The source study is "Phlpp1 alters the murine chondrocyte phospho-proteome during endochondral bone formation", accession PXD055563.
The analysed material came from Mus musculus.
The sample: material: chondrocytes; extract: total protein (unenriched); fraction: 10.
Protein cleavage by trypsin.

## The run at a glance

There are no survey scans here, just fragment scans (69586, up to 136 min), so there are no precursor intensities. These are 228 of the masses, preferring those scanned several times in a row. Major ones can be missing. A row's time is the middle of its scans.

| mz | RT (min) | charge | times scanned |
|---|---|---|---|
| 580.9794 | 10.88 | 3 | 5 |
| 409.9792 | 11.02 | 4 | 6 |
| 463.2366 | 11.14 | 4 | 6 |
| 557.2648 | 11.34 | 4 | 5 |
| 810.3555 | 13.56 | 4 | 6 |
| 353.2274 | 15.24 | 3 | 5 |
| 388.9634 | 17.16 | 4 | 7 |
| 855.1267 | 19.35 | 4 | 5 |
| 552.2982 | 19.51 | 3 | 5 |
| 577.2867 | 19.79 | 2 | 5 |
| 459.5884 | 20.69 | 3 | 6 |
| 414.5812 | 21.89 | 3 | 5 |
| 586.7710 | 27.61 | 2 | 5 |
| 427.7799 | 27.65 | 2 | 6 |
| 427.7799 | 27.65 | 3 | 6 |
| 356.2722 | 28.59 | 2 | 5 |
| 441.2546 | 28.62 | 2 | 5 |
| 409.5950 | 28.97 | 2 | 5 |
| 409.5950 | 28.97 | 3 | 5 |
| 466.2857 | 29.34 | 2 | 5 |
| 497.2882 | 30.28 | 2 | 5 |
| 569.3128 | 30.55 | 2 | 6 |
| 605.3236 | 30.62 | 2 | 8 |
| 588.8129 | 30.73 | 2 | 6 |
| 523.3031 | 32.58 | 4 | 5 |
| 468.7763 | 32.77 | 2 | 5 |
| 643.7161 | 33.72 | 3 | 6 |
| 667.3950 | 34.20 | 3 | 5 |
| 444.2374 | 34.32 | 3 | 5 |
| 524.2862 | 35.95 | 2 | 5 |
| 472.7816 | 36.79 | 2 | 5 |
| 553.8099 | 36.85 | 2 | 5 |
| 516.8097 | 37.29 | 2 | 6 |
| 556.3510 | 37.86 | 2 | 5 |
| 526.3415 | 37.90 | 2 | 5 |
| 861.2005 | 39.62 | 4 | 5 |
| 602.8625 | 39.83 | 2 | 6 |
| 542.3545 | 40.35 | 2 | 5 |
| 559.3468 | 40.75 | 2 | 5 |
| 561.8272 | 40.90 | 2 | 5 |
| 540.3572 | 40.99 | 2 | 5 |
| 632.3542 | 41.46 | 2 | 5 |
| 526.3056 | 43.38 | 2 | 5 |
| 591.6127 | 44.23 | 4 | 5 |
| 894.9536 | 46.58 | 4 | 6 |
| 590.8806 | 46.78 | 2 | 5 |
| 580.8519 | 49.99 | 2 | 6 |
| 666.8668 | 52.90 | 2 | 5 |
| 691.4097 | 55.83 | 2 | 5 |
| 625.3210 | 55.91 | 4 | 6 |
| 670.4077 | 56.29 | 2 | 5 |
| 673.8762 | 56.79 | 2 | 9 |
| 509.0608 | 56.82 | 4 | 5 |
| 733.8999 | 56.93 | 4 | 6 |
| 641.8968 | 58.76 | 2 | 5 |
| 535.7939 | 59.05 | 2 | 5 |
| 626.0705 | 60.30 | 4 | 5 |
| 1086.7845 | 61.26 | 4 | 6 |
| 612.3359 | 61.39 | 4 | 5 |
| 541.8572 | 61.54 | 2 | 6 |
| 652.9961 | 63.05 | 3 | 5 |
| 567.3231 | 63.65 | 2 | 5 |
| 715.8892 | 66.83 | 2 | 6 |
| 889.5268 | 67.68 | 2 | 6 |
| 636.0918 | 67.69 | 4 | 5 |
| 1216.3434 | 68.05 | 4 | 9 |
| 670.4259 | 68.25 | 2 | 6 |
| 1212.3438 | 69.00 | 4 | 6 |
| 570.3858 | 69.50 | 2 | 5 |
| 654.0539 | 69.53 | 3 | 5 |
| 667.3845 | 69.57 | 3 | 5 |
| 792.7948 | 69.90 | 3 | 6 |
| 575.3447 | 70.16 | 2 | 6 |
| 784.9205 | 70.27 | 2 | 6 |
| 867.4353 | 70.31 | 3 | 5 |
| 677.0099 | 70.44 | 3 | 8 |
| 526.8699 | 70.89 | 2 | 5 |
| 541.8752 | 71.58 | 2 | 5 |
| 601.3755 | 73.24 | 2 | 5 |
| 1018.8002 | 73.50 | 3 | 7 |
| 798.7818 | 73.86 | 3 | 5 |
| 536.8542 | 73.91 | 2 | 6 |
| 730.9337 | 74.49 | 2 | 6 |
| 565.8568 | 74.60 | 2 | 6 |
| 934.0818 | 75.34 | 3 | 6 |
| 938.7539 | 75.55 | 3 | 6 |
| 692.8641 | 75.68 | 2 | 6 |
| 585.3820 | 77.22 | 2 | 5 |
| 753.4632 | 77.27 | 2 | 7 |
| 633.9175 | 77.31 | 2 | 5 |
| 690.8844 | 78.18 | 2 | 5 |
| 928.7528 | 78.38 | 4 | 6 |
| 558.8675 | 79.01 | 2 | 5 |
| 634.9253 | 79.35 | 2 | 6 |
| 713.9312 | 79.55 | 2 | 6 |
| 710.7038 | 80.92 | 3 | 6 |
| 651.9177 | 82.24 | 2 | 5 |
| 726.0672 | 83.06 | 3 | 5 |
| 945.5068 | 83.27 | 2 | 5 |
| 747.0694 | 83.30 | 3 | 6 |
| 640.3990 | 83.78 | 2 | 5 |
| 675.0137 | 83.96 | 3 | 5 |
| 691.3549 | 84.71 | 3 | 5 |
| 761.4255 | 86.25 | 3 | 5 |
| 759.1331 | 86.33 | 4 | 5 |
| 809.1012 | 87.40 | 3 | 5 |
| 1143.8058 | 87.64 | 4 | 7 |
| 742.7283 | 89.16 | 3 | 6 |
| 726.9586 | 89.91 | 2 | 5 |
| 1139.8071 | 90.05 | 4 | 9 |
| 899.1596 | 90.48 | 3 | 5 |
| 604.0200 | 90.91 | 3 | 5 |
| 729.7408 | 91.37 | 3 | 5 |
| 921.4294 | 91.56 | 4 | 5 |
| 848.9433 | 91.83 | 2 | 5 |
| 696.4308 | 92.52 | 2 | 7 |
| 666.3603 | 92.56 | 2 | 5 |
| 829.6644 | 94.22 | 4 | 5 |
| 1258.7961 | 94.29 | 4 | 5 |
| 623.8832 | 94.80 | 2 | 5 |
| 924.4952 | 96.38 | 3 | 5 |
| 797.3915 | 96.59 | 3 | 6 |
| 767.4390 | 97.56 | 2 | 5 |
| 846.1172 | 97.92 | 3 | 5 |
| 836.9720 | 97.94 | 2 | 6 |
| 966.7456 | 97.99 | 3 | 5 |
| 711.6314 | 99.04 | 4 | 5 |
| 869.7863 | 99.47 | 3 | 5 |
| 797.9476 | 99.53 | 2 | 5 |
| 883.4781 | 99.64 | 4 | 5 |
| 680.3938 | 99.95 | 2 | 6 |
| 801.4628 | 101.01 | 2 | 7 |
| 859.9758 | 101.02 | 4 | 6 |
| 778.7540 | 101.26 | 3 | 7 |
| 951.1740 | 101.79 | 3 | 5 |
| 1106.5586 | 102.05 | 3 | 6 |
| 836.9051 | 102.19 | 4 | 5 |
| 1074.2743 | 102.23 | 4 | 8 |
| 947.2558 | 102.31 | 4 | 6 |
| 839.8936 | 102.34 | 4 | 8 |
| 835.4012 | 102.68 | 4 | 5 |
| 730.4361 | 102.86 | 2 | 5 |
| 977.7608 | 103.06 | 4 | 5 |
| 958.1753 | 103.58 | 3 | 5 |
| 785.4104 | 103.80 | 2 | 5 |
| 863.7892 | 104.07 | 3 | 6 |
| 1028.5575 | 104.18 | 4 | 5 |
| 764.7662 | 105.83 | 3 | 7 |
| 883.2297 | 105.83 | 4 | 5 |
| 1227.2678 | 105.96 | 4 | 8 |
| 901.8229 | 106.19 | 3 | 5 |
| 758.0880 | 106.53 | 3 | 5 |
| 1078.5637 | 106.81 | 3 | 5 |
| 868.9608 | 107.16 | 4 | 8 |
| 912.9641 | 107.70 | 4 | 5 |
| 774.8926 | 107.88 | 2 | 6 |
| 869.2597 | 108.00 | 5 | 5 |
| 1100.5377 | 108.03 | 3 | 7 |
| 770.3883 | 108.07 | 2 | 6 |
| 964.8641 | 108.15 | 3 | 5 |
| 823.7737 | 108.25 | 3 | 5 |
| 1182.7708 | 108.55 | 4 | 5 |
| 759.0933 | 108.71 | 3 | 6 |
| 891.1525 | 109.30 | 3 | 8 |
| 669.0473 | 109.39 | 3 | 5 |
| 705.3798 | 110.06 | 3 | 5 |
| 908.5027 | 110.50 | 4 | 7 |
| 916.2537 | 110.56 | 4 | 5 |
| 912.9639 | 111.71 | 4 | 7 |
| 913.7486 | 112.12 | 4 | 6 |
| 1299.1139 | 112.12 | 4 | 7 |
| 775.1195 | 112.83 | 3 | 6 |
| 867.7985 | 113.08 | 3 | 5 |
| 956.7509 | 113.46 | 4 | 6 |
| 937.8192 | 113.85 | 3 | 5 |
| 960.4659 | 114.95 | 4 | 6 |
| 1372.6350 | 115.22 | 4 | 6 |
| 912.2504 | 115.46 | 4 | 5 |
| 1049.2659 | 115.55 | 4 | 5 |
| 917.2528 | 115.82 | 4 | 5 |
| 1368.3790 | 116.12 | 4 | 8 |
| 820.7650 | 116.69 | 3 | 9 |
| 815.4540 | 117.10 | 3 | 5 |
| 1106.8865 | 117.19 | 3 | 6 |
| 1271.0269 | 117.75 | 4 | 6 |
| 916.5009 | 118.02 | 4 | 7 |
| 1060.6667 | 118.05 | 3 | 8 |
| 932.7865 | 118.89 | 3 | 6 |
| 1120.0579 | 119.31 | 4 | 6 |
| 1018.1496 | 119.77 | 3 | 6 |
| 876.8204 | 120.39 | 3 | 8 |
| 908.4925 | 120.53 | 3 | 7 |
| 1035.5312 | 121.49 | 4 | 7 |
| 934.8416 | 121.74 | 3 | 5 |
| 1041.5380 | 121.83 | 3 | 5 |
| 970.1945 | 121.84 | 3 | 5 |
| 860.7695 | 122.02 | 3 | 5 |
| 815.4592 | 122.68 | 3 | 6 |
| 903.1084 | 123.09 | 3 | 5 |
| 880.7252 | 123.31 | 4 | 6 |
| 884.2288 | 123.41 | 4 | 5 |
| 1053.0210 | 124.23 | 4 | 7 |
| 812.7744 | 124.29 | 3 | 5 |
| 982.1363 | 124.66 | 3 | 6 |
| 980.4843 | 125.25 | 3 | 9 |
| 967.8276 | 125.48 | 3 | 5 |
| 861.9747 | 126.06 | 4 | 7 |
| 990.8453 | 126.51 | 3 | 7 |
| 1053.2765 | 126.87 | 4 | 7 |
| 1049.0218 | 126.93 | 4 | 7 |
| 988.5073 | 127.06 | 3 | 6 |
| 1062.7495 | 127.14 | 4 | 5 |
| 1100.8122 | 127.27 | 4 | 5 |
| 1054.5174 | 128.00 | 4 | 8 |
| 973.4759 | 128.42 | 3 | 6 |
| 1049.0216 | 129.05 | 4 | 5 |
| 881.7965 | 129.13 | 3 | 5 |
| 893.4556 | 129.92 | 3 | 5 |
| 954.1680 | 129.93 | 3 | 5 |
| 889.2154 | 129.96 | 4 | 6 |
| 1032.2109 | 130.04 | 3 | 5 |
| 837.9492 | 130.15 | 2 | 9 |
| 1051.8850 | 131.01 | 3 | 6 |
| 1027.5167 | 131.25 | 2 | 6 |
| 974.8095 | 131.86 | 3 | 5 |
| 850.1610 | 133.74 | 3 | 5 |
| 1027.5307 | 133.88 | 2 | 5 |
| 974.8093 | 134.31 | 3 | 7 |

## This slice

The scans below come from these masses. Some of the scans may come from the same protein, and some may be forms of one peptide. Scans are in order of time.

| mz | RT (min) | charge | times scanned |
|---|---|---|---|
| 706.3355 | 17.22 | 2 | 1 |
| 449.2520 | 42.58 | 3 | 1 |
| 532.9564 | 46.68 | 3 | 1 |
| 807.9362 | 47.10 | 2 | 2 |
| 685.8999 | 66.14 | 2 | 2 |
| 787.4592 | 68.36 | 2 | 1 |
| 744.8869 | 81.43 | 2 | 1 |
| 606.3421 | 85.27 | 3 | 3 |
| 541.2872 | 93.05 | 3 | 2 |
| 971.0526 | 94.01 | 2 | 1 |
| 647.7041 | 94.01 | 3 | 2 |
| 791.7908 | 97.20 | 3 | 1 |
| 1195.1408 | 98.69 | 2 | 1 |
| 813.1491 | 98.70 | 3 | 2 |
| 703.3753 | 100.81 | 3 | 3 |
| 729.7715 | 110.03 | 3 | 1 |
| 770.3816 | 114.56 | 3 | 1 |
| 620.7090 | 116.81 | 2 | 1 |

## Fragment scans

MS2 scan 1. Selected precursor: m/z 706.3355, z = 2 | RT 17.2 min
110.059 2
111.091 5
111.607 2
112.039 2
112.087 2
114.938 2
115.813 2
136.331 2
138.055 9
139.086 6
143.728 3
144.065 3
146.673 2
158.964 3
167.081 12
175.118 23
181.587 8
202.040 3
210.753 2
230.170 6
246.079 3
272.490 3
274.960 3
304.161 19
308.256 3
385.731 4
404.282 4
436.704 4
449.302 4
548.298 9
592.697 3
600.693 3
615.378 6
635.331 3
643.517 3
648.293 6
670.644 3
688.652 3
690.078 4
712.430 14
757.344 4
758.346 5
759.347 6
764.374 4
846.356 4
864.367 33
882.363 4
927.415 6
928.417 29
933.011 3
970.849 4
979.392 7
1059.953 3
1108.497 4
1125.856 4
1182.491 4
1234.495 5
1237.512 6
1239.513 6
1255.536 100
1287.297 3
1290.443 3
Labelled peaks: 175.118 y1, 304.161 y2, 648.293 y5, 864.367 y7, 979.392 y8, 548.298 b2, 635.331 b3, 764.374 b4, 1108.497 b7, 846.356 y7-H2O, 112.087 imm(R-NH3)
Best hit: [TMTpro]-QDSENTEER
Confidence in the match: firm

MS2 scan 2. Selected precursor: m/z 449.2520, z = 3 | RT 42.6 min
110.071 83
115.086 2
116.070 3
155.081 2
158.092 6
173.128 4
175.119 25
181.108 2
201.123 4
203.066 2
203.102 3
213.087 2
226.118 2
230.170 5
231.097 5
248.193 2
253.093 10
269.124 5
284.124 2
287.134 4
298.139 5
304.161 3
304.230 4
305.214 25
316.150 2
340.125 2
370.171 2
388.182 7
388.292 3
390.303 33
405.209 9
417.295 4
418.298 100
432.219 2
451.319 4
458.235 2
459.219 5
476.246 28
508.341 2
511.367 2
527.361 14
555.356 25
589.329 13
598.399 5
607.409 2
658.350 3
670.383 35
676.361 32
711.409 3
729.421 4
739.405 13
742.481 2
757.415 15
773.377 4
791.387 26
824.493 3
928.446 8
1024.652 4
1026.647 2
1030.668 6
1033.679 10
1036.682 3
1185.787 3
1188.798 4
Labelled peaks: 175.119 y1, 304.161 y2, 405.209 y3, 476.246 y4, 589.329 y5, 676.361 y6, 791.387 y7, 928.446 y8, 418.298 b1, 555.356 b2, 670.383 b3, 757.415 b4, 158.092 y1-NH3, 287.134 y2-NH3, 388.182 y3-NH3, 458.235 y4-H2O, 459.219 y4-NH3, 658.350 y6-H2O, 773.377 y7-H2O, 739.405 b4-H2O, 390.303 a1, 527.361 a2, 729.421 a4, 173.128 internal-SL-CO, 201.123 internal-SL, 203.066 internal-DS, 203.102 internal-TE-CO, 213.087 internal-TE-H2O, 231.097 internal-TE, 253.093 internal-HD, 298.139 internal-DSL-H2O, 316.150 internal-DSL, 340.125 internal-HDS, 110.071 imm(H), 305.214 tag ion
Best hit: [TMTpro]-LHDSLATER
Confidence in the match: firm

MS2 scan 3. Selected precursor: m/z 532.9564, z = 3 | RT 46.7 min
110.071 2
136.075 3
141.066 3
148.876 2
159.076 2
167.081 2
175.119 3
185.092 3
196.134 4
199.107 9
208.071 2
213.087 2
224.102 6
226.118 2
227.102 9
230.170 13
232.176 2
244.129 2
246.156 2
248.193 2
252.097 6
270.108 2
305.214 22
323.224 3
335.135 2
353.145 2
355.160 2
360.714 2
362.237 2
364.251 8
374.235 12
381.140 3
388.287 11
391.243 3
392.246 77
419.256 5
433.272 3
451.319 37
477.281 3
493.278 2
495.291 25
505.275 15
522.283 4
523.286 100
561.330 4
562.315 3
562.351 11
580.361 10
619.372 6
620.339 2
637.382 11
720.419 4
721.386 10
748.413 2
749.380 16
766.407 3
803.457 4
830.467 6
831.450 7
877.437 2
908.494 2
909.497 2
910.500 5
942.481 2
Labelled peaks: 451.319 y1, 580.361 y2, 637.382 y3, 720.419 y4, 360.714 y4^2, 392.246 b1, 523.286 b2, 620.339 b3, 749.380 b4, 877.437 b5, 562.351 y2-H2O, 619.372 y3-H2O, 830.467 y5-H2O, 831.450 y5-NH3, 505.275 b2-H2O, 364.251 a1, 495.291 a2, 721.386 a4, 141.066 internal-T[Dehydrated]G, 199.107 internal-PE-CO, 227.102 internal-PE, 252.097 internal-T[Dehydrated]GE-H2O, 270.108 internal-T[Dehydrated]GE, 355.160 internal-PEQ, 305.214 tag ion
Best hit: [TMTpro]-SMPEQT[Dehydrated]GEK[TMTpro]
Confidence in the match: good

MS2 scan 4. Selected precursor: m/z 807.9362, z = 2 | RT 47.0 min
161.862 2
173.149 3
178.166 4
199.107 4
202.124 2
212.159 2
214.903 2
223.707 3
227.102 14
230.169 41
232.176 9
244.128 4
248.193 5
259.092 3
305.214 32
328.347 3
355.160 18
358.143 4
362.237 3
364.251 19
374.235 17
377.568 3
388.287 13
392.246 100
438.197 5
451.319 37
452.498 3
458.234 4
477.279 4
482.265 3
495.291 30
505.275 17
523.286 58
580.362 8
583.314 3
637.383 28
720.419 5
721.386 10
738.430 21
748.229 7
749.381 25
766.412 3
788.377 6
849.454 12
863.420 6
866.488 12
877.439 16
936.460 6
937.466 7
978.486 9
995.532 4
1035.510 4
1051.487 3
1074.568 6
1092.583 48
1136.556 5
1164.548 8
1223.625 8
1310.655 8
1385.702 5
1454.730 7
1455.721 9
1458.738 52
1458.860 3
Relative to scan 3, the neutral mass is about 18.01 Da heavier. Recurring here: scan 3's b1, b2, b4, b5, y1, y2 and y3. Moved by the same mass: scan 3's y4 to 738.430.
Labelled peaks: 451.319 y1, 580.362 y2, 637.383 y3, 738.430 y4, 866.488 y5, 995.532 y6, 1092.583 y7, 1223.625 y8, 392.246 b1, 523.286 b2, 749.381 b4, 877.439 b5, 978.486 b6, 1035.510 b7, 1164.548 b8, 720.419 y4-H2O, 849.454 y5-NH3, 1074.568 y7-H2O, 505.275 b2-H2O, 364.251 a1, 495.291 a2, 721.386 a4, 1136.556 a8, 199.107 internal-PE-CO, 227.102 internal-PE, 355.160 internal-PEQ, 358.143 internal-MPE, 305.214 tag ion
Best hit: [TMTpro]-SMPEQTGEK[TMTpro]
Confidence in the match: firm

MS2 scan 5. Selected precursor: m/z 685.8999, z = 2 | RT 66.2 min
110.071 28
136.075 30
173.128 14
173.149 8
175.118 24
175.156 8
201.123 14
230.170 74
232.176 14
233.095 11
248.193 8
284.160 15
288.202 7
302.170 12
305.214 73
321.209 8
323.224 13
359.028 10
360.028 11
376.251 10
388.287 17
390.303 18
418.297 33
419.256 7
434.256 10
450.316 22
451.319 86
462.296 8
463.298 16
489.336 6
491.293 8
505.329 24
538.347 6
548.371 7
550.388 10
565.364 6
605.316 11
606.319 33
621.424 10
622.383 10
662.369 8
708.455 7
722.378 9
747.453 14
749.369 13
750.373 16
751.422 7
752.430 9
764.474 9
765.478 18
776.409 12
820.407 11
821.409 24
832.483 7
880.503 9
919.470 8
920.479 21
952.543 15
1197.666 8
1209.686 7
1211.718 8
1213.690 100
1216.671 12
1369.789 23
Labelled peaks: 451.319 y1, 550.388 y2, 621.424 y3, 708.455 y4, 765.478 y5, 880.503 y6, 491.293 b1, 606.319 b2, 750.373 b4, 821.409 b5, 920.479 b6, 463.298 a1, 722.378 a4, 305.214 tag ion
Best hit: [TMTpro]-WDGSAVK[TMTpro]
Confidence in the match: firm

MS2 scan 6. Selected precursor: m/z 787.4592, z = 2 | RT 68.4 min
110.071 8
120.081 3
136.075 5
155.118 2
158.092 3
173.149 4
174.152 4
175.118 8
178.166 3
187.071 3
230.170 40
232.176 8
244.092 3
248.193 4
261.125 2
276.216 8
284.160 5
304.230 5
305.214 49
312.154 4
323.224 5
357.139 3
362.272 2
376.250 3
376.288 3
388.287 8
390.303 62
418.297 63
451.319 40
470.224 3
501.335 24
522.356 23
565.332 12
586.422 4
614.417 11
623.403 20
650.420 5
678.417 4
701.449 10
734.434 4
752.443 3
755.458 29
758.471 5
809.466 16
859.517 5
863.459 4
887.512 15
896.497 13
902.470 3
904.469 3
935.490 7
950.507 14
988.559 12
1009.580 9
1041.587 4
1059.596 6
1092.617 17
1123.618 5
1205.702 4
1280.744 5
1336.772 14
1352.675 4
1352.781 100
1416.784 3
Labelled peaks: 451.319 y1, 522.356 y2, 623.403 y3, 752.443 y4, 809.466 y5, 896.497 y6, 1009.580 y7, 418.297 b1, 565.332 b2, 678.417 b3, 734.434 y4-H2O, 1092.617 y8-CH4SO, 501.335 b2-CH4SO, 614.417 b3-CH4SO, 701.449 b4-CH4SO, 758.471 b5-CH4SO, 887.512 b6-CH4SO, 988.559 b7-CH4SO, 1059.596 b8-CH4SO, 390.303 a1, 650.420 a3, 755.458 p-CH4SO^2, 305.214 tag ion
Best hit: [TMTpro]-IM[Oxidation]LSGETAK[TMTpro]
Confidence in the match: firm

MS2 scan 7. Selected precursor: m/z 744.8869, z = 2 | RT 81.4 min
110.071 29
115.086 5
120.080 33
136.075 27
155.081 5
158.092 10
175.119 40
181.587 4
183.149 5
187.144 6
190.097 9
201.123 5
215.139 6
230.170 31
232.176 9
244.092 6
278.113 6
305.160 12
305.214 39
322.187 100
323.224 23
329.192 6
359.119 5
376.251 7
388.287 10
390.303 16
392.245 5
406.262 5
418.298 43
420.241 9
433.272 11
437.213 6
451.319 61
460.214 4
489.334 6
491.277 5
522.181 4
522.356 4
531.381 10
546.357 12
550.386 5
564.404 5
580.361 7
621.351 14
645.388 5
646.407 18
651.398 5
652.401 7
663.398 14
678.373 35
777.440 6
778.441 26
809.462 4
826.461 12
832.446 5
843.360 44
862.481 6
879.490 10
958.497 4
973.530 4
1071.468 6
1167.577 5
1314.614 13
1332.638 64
Labelled peaks: 175.119 y1, 322.187 y2, 437.213 y3, 843.360 y6, 1071.468 y8, 418.298 b1, 531.381 b2, 646.407 b3, 809.462 b4, 1167.577 b7, 158.092 y1-NH3, 305.160 y2-NH3, 390.303 a1, 359.119 internal-NED, 522.181 internal-DYNE, 120.080 imm(F), 136.075 imm(Y), 305.214 tag ion
Best hit: [TMTpro]-IIDYNEDFR
Confidence in the match: firm
Probable second peptide in the scan: [TMTpro]-STQGVTLTDLQEAEK[TMTpro] (3+), giving 451.319 y1, 580.361 y2, 621.351 b3, 651.398 y3, 678.373 b4, 777.440 b5

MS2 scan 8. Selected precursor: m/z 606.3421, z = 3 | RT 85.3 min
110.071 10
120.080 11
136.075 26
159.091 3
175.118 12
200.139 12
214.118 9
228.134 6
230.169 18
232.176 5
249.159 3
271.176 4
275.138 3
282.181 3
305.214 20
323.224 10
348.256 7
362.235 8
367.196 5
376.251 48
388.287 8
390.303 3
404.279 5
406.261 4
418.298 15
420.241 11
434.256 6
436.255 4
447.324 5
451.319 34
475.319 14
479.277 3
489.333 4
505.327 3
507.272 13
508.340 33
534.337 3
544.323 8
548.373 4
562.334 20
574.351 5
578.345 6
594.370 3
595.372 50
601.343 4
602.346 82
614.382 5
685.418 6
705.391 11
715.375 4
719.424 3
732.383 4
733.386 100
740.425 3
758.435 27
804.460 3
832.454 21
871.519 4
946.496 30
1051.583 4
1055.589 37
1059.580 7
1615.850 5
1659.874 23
Labelled peaks: 451.319 y1, 508.340 y2, 595.372 y3, 758.435 y4, 871.519 y5, 376.251 b1, 602.346 b3, 733.386 b4, 832.454 b5, 946.496 b6, 1059.580 b7, 578.345 y3-NH3, 740.425 y4-H2O, 715.375 b4-H2O, 348.256 a1, 574.351 a3, 705.391 a4, 804.460 a5, 200.139 internal-NL-CO, 214.118 internal-VN, 228.134 internal-NL, 136.075 imm(Y), 305.214 tag ion
Best hit: [TMTpro]-APEMVNLYSGK[TMTpro]
Confidence in the match: firm

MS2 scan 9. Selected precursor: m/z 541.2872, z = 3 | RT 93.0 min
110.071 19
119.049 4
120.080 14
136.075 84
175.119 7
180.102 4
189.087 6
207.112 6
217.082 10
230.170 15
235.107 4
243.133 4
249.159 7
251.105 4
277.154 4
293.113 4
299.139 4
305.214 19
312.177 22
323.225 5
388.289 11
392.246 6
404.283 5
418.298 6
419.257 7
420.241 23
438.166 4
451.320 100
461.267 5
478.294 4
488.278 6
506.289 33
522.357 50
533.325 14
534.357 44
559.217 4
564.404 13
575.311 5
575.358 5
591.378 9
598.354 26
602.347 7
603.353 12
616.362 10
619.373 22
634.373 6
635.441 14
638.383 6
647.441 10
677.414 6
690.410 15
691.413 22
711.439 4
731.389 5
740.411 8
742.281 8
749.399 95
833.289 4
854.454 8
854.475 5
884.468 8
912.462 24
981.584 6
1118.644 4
Labelled peaks: 451.320 y1, 522.357 y2, 635.441 y3, 217.082 b2, 189.087 a2, 136.075 imm(Y), 305.214 tag ion
Best hit: SEIEYYAMLAK[TMTpro]
Confidence in the match: firm

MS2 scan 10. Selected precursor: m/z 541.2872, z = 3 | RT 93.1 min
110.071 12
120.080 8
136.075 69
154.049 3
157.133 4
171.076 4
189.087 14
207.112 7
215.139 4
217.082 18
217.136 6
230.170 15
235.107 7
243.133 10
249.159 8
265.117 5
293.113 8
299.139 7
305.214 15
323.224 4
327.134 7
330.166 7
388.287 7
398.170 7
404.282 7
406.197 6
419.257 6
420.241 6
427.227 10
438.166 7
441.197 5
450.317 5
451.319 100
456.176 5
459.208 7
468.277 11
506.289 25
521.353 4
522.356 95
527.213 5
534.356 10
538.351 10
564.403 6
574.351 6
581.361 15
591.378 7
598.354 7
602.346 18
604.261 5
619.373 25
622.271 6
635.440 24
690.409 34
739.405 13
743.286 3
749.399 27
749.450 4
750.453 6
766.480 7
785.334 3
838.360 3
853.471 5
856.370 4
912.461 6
Same precursor as scan 9 and at about the same time. The peaks in common include that scan's b2, y1, y2 and y3.
Labelled peaks: 451.319 y1, 522.356 y2, 635.440 y3, 766.480 y4, 217.082 b2, 330.166 b3, 459.208 b4, 622.271 b5, 785.334 b6, 856.370 b7, 749.450 y4-NH3, 441.197 b4-H2O, 604.261 b5-H2O, 838.360 b7-H2O, 189.087 a2, 207.112 internal-YA-CO, 215.139 internal-EI-CO, 235.107 internal-YA, 243.133 internal-EI, 265.117 internal-EY-CO, 293.113 internal-EY, 299.139 internal-YY-CO, 327.134 internal-YY, 398.170 internal-YYA, 406.197 internal-IEY, 438.166 internal-EYY-H2O, 456.176 internal-EYY, 527.213 internal-EYYA, 136.075 imm(Y), 305.214 tag ion
Best hit: SEIEYYAMLAK[TMTpro]
Confidence in the match: firm

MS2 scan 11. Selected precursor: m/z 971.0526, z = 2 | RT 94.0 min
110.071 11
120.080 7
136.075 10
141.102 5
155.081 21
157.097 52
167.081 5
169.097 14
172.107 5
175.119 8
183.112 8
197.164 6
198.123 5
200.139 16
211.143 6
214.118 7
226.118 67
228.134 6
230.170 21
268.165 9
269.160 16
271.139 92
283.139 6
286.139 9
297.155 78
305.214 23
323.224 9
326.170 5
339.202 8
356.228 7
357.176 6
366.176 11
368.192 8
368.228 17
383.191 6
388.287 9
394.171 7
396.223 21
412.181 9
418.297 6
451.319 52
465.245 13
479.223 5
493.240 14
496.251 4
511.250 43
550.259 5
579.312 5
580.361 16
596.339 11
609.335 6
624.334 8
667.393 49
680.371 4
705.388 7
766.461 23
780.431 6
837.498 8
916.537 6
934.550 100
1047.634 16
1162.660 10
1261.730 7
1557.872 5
Labelled peaks: 451.319 y1, 580.361 y2, 667.393 y3, 766.461 y4, 837.498 y5, 934.550 y6, 1047.634 y7, 1162.660 y8, 1261.730 y9, 1557.872 y13, 157.097 b2, 271.139 b3, 609.335 b7, 680.371 b8, 916.537 y6-H2O, 141.102 internal-PA-CO, 155.081 internal-PG, 169.097 internal-PA, 200.139 internal-NL-CO, 211.143 internal-LP, 214.118 internal-VN, 226.118 internal-PGA, 228.134 internal-NL, 268.165 internal-LPG, 286.139 internal-AVD, 297.155 internal-PGAA, 326.170 internal-DLP, 339.202 internal-LPGA, 357.176 internal-AAVD, 396.223 internal-PGAAV, 511.250 internal-PGAAVD, 305.214 tag ion
Best hit: GVNLPGAAVDLPAVSEK[TMTpro]
Confidence in the match: firm

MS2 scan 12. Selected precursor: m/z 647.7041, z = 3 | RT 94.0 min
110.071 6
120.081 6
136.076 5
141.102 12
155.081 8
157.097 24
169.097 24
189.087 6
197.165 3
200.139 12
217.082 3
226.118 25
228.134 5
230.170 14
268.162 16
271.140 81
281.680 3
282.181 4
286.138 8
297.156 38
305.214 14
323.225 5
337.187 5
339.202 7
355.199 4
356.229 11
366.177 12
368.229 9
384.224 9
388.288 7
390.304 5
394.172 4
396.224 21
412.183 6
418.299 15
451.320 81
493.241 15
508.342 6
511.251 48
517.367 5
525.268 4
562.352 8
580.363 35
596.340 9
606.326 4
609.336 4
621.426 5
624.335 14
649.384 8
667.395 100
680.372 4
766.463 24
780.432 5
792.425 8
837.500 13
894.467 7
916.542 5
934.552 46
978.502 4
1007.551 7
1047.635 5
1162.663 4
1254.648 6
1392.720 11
Same neutral mass as scan 11, at another charge and at about the same time. Shared peaks include that scan's y1, y2, y3, y4, y5, y6, y7 and y8.
Labelled peaks: 451.320 y1, 580.363 y2, 667.395 y3, 766.463 y4, 837.500 y5, 934.552 y6, 1047.635 y7, 1162.663 y8, 157.097 b2, 271.140 b3, 384.224 b4, 609.336 b7, 680.372 b8, 894.467 b10, 1007.551 b11, 562.352 y2-H2O, 281.680 y2-H2O^2, 649.384 y3-H2O, 916.542 y6-H2O, 356.229 a4, 141.102 internal-PA-CO, 155.081 internal-PG, 169.097 internal-PA, 189.087 internal-SE-CO, 200.139 internal-NL-CO, 217.082 internal-SE, 226.118 internal-PGA, 228.134 internal-NL, 282.181 internal-LPA, 286.138 internal-AVD, 297.156 internal-PGAA, 339.202 internal-LPGA, 355.199 internal-PAVS, 396.224 internal-PGAAV, 511.251 internal-PGAAVD, 305.214 tag ion
Best hit: GVNLPGAAVDLPAVSEK[TMTpro]
Confidence in the match: firm

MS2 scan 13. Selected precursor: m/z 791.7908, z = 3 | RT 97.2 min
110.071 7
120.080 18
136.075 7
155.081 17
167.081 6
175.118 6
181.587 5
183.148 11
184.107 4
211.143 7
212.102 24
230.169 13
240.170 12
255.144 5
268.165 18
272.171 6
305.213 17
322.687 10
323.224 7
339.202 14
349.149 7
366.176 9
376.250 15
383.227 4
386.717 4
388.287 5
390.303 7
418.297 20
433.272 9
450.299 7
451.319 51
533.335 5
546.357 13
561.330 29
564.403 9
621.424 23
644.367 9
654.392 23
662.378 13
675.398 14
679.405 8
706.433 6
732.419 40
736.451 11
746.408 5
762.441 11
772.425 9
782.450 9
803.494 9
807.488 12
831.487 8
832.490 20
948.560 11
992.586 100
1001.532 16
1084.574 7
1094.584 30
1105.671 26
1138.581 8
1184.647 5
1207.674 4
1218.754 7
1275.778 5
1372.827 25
Labelled peaks: 175.118 y1, 272.171 y2, 654.392 y6, 782.450 y7, 992.586 y9, 1105.671 y10, 1218.754 y11, 1275.778 y12, 1372.827 y13, 376.250 b1, 433.272 b2, 561.330 b3, 662.378 b4, 1001.532 b7, 255.144 y2-NH3, 644.367 b4-H2O, 772.425 b5-H2O, 1138.581 b9-NH3, 533.335 a3, 268.165 internal-PGI, 339.202 internal-PIQ, 366.176 internal-PNPG, 383.227 internal-PALT, 305.213 tag ion
Best hit: [TMTpro]-AGQTQPNPGILPIQPALTPR
Confidence in the match: firm

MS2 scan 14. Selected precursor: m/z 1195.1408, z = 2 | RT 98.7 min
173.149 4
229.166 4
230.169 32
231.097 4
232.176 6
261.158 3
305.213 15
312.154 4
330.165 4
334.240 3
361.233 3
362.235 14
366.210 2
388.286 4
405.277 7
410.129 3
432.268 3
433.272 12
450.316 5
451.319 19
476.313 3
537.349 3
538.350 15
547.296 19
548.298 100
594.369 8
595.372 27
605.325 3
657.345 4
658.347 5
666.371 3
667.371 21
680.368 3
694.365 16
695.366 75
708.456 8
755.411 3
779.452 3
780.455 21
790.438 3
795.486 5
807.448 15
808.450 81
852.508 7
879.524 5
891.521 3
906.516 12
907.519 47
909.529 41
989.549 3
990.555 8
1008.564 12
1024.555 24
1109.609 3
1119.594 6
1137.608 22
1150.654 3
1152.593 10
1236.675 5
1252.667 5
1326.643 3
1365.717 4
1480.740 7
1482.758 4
Labelled peaks: 451.319 y1, 538.350 y2, 595.372 y3, 708.456 y4, 795.486 y5, 852.508 y6, 909.529 y7, 1024.555 y8, 1252.667 y10, 1482.758 y12, 362.235 b1, 433.272 b2, 548.298 b3, 695.366 b4, 808.450 b5, 907.519 b6, 1008.564 b7, 1137.608 b8, 1236.675 b9, 1365.717 b10, 1480.740 b11, 891.521 y7-H2O, 790.438 b5-H2O, 990.555 b7-H2O, 1119.594 b8-H2O, 334.240 a1, 405.277 a2, 667.371 a4, 780.455 a5, 879.524 a6, 1109.609 a8, 231.097 internal-TE, 261.158 internal-FL, 312.154 internal-VTE-H2O, 330.165 internal-VTE, 305.213 tag ion
Best hit: [TMTpro]-GADFLVTEVEN[Deamidated]GGSLGSK[TMTpro]
Confidence in the match: firm

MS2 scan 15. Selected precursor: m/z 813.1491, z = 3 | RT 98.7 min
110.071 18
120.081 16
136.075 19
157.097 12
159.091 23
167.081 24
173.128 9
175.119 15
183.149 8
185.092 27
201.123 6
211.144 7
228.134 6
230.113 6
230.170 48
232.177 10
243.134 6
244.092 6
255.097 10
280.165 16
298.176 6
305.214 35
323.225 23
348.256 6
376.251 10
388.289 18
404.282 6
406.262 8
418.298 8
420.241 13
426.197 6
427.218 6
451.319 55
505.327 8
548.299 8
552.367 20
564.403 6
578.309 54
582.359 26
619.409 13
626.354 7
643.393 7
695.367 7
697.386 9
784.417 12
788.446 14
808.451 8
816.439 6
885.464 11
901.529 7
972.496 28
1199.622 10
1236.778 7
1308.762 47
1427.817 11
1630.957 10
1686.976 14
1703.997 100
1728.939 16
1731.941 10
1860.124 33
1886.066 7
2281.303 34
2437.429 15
Labelled peaks: 451.319 y1, 552.367 y2, 1860.124 y14, 376.251 b1, 578.309 b3, 788.446 b5, 901.529 b6, 1886.066 b15, 348.256 a1, 2437.429 p, 643.393 internal-PILYR, 136.075 imm(Y), 305.214 tag ion
Best hit: [TMTpro]-ASDPILYRPVAVALDTK[TMTpro]
Confidence in the match: fair

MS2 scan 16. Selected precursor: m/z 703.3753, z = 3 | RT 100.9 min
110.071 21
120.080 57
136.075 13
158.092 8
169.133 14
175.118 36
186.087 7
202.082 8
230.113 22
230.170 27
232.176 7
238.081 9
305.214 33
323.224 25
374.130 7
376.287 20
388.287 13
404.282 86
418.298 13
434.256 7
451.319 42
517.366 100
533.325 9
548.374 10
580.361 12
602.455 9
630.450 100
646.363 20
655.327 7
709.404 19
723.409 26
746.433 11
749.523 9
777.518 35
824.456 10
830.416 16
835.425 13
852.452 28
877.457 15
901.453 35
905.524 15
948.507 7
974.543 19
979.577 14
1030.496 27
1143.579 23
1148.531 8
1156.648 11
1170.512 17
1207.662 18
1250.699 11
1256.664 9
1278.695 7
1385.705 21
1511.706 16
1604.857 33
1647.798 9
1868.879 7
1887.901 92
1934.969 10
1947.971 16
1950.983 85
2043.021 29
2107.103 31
Labelled peaks: 175.118 y1, 646.363 y6, 830.416 y8, 901.453 y9, 1030.496 y10, 1143.579 y11, 1256.664 y12, 1385.705 y13, 1647.798 y15, 723.409 b3, 852.452 b4, 1207.662 b7, 1278.695 b8, 158.092 y1-NH3, 835.425 b4-NH3, 948.507 b5-NH3, 824.456 a4, 1250.699 a8, 120.080 imm(F), 305.214 tag ion
Best hit: [TMTpro]-RFDEILEAS[Dehydrated]DGIMVAR
Confidence in the match: tentative
Lower-ranked matches: [TMTpro]-RFDEILEASD[Dehydrated]GIMVAR - tentative
The fragments leave the site open.

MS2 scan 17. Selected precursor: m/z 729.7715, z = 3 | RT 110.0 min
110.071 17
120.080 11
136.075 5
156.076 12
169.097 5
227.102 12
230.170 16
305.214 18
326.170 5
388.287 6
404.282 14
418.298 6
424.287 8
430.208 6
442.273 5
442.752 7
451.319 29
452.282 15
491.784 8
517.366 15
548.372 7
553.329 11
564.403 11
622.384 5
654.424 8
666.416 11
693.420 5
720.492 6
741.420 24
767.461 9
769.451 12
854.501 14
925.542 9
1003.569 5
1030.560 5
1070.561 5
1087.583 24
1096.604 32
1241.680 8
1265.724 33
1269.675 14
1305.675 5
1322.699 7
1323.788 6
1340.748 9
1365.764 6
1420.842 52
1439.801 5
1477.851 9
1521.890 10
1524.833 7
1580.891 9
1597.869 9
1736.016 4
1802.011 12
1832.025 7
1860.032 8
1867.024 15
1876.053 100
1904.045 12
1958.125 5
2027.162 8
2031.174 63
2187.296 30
Labelled peaks: 451.319 y1, 564.403 y2, 442.273 b1, 654.424 b3, 854.501 b5, 925.542 b6, 1524.833 b11, 110.071 imm(H), 305.214 tag ion
Best hit: [TMTpro]-HLVEAASRENLPIK[TMTpro] selected as M+2
Confidence in the match: good

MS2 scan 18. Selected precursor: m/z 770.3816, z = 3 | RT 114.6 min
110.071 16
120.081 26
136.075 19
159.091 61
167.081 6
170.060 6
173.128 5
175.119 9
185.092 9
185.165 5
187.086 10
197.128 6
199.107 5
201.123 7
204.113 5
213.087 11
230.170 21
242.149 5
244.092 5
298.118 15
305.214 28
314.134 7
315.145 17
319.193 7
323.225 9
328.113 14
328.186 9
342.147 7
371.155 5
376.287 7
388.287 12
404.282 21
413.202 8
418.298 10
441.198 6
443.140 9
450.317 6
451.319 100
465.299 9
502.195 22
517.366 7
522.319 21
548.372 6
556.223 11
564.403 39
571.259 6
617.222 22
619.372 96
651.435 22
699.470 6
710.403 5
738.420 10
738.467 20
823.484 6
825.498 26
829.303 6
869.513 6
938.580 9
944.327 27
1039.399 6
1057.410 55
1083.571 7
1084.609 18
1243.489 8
Labelled peaks: 451.319 y1, 564.403 y2, 651.435 y3, 738.467 y4, 825.498 y5, 938.580 y6, 213.087 b2, 314.134 b3, 371.155 b4, 502.195 b5, 617.222 b6, 829.303 b8, 944.327 b9, 1057.410 b10, 1243.489 b11, 1039.399 b10-H2O, 185.092 a2, 173.128 internal-LS-CO, 199.107 internal-PT, 201.123 internal-LS, 242.149 internal-QL, 315.145 internal-WQ, 328.113 internal-DPD, 441.198 internal-PDDI, 443.140 internal-DPDD, 159.091 imm(W), 305.214 tag ion
Best hit: DPTGMDPDDIWQLSSSLK[TMTpro]
Confidence in the match: firm

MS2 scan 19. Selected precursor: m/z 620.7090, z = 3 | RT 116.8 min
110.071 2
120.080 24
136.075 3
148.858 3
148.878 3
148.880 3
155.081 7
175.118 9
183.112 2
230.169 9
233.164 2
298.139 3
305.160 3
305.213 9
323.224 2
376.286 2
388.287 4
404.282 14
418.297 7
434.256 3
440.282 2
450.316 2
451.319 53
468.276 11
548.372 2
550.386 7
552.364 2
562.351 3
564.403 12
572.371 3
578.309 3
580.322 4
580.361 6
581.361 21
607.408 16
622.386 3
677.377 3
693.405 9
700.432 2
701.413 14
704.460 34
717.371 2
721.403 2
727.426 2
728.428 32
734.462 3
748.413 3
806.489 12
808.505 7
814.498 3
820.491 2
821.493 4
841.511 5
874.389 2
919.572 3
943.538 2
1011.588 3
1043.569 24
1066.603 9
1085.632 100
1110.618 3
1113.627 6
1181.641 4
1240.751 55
Labelled peaks: 451.319 y1, 550.386 y2, 607.408 y3, 704.460 y4, 468.276 b1, 581.361 b2, 728.428 b3, 841.511 b4, 1043.569 b6, 440.282 a1, 700.432 a3, 120.080 imm(F), 136.075 imm(Y), 305.213 tag ion
Best hit: [TMTpro]-YLFLSDLPGVK[TMTpro]
Confidence in the match: firm

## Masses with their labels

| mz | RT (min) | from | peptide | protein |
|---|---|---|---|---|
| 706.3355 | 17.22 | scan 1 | [TMTpro]-QDSENTEER | Dync2h1 |
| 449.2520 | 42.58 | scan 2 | [TMTpro]-LHDSLATER | Spcs2 |
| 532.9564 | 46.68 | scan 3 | [TMTpro]-SMPEQT[Dehydrated]GEK[TMTpro] | Rpl30 |
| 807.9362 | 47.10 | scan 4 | [TMTpro]-SMPEQTGEK[TMTpro] | Rpl30 |
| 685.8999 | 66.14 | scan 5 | [TMTpro]-WDGSAVK[TMTpro] | Spcs2 |
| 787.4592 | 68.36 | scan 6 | [TMTpro]-IM[Oxidation]LSGETAK[TMTpro] | Pkm (or a close relative) |
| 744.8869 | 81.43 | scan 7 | [TMTpro]-IIDYNEDFR | Dync2h1 |
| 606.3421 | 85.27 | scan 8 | [TMTpro]-APEMVNLYSGK[TMTpro] | Aak1 |
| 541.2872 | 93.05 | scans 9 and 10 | SEIEYYAMLAK[TMTpro] | Rpl30 |
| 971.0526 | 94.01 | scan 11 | GVNLPGAAVDLPAVSEK[TMTpro] | Pkm |
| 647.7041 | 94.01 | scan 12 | GVNLPGAAVDLPAVSEK[TMTpro] | Pkm |
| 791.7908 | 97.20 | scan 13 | [TMTpro]-AGQTQPNPGILPIQPALTPR | Aak1 |
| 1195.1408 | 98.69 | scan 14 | [TMTpro]-GADFLVTEVEN[Deamidated]GGSLGSK[TMTpro] | Pkm |
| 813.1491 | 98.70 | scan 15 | [TMTpro]-ASDPILYRPVAVALDTK[TMTpro] (uncertain) | Pkm, if the peptide is right |
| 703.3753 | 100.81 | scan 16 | [TMTpro]-RFDEILEAS[Dehydrated]DGIMVAR (site uncertain) | Pkm |
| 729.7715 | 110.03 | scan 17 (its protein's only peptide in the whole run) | [TMTpro]-HLVEAASRENLPIK[TMTpro] selected as M+2 | Scfd2 (rests on one peptide) |
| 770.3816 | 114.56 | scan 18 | DPTGMDPDDIWQLSSSLK[TMTpro] | Spcs2 |
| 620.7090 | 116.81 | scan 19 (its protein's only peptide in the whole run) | [TMTpro]-YLFLSDLPGVK[TMTpro] | Dmac2l (rests on one peptide) |

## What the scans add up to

- Scans 1 and 7: 2 peptides of Cytoplasmic dynein 2 heavy chain 1 (Dync2h1, Q45VK7). These scans cover residues 3358-3366 and 3534-3542 of its 4306 residues.
- Scans 2, 5 and 18: 3 peptides of Signal peptidase complex subunit 2 (Spcs2, Q9CYN2). These scans cover residues 51-57, 147-164 and 215-223 of its 226 residues.
- Scans 3, 4, 9 and 10: 2 peptides of Large ribosomal subunit protein eL30 (Rpl30, P62889). These scans cover residues 58-68 and 107-115 of its 115 residues.
- Scans 6, 11, 12, 14 and 16: 4 peptides of Pyruvate kinase PKM (Pkm, P52480). These scans cover residues 189-206, 208-224, 279-294 and 359-367 of its 531 residues. 1 of the peptides could also come from a close relative. Scan 15 may belong here too.
- Scans 8 and 13: 2 peptides of AP2-associated protein kinase 1 (Aak1, Q3UHJ0). These scans cover residues 227-237 and 372-391 of its 959 residues.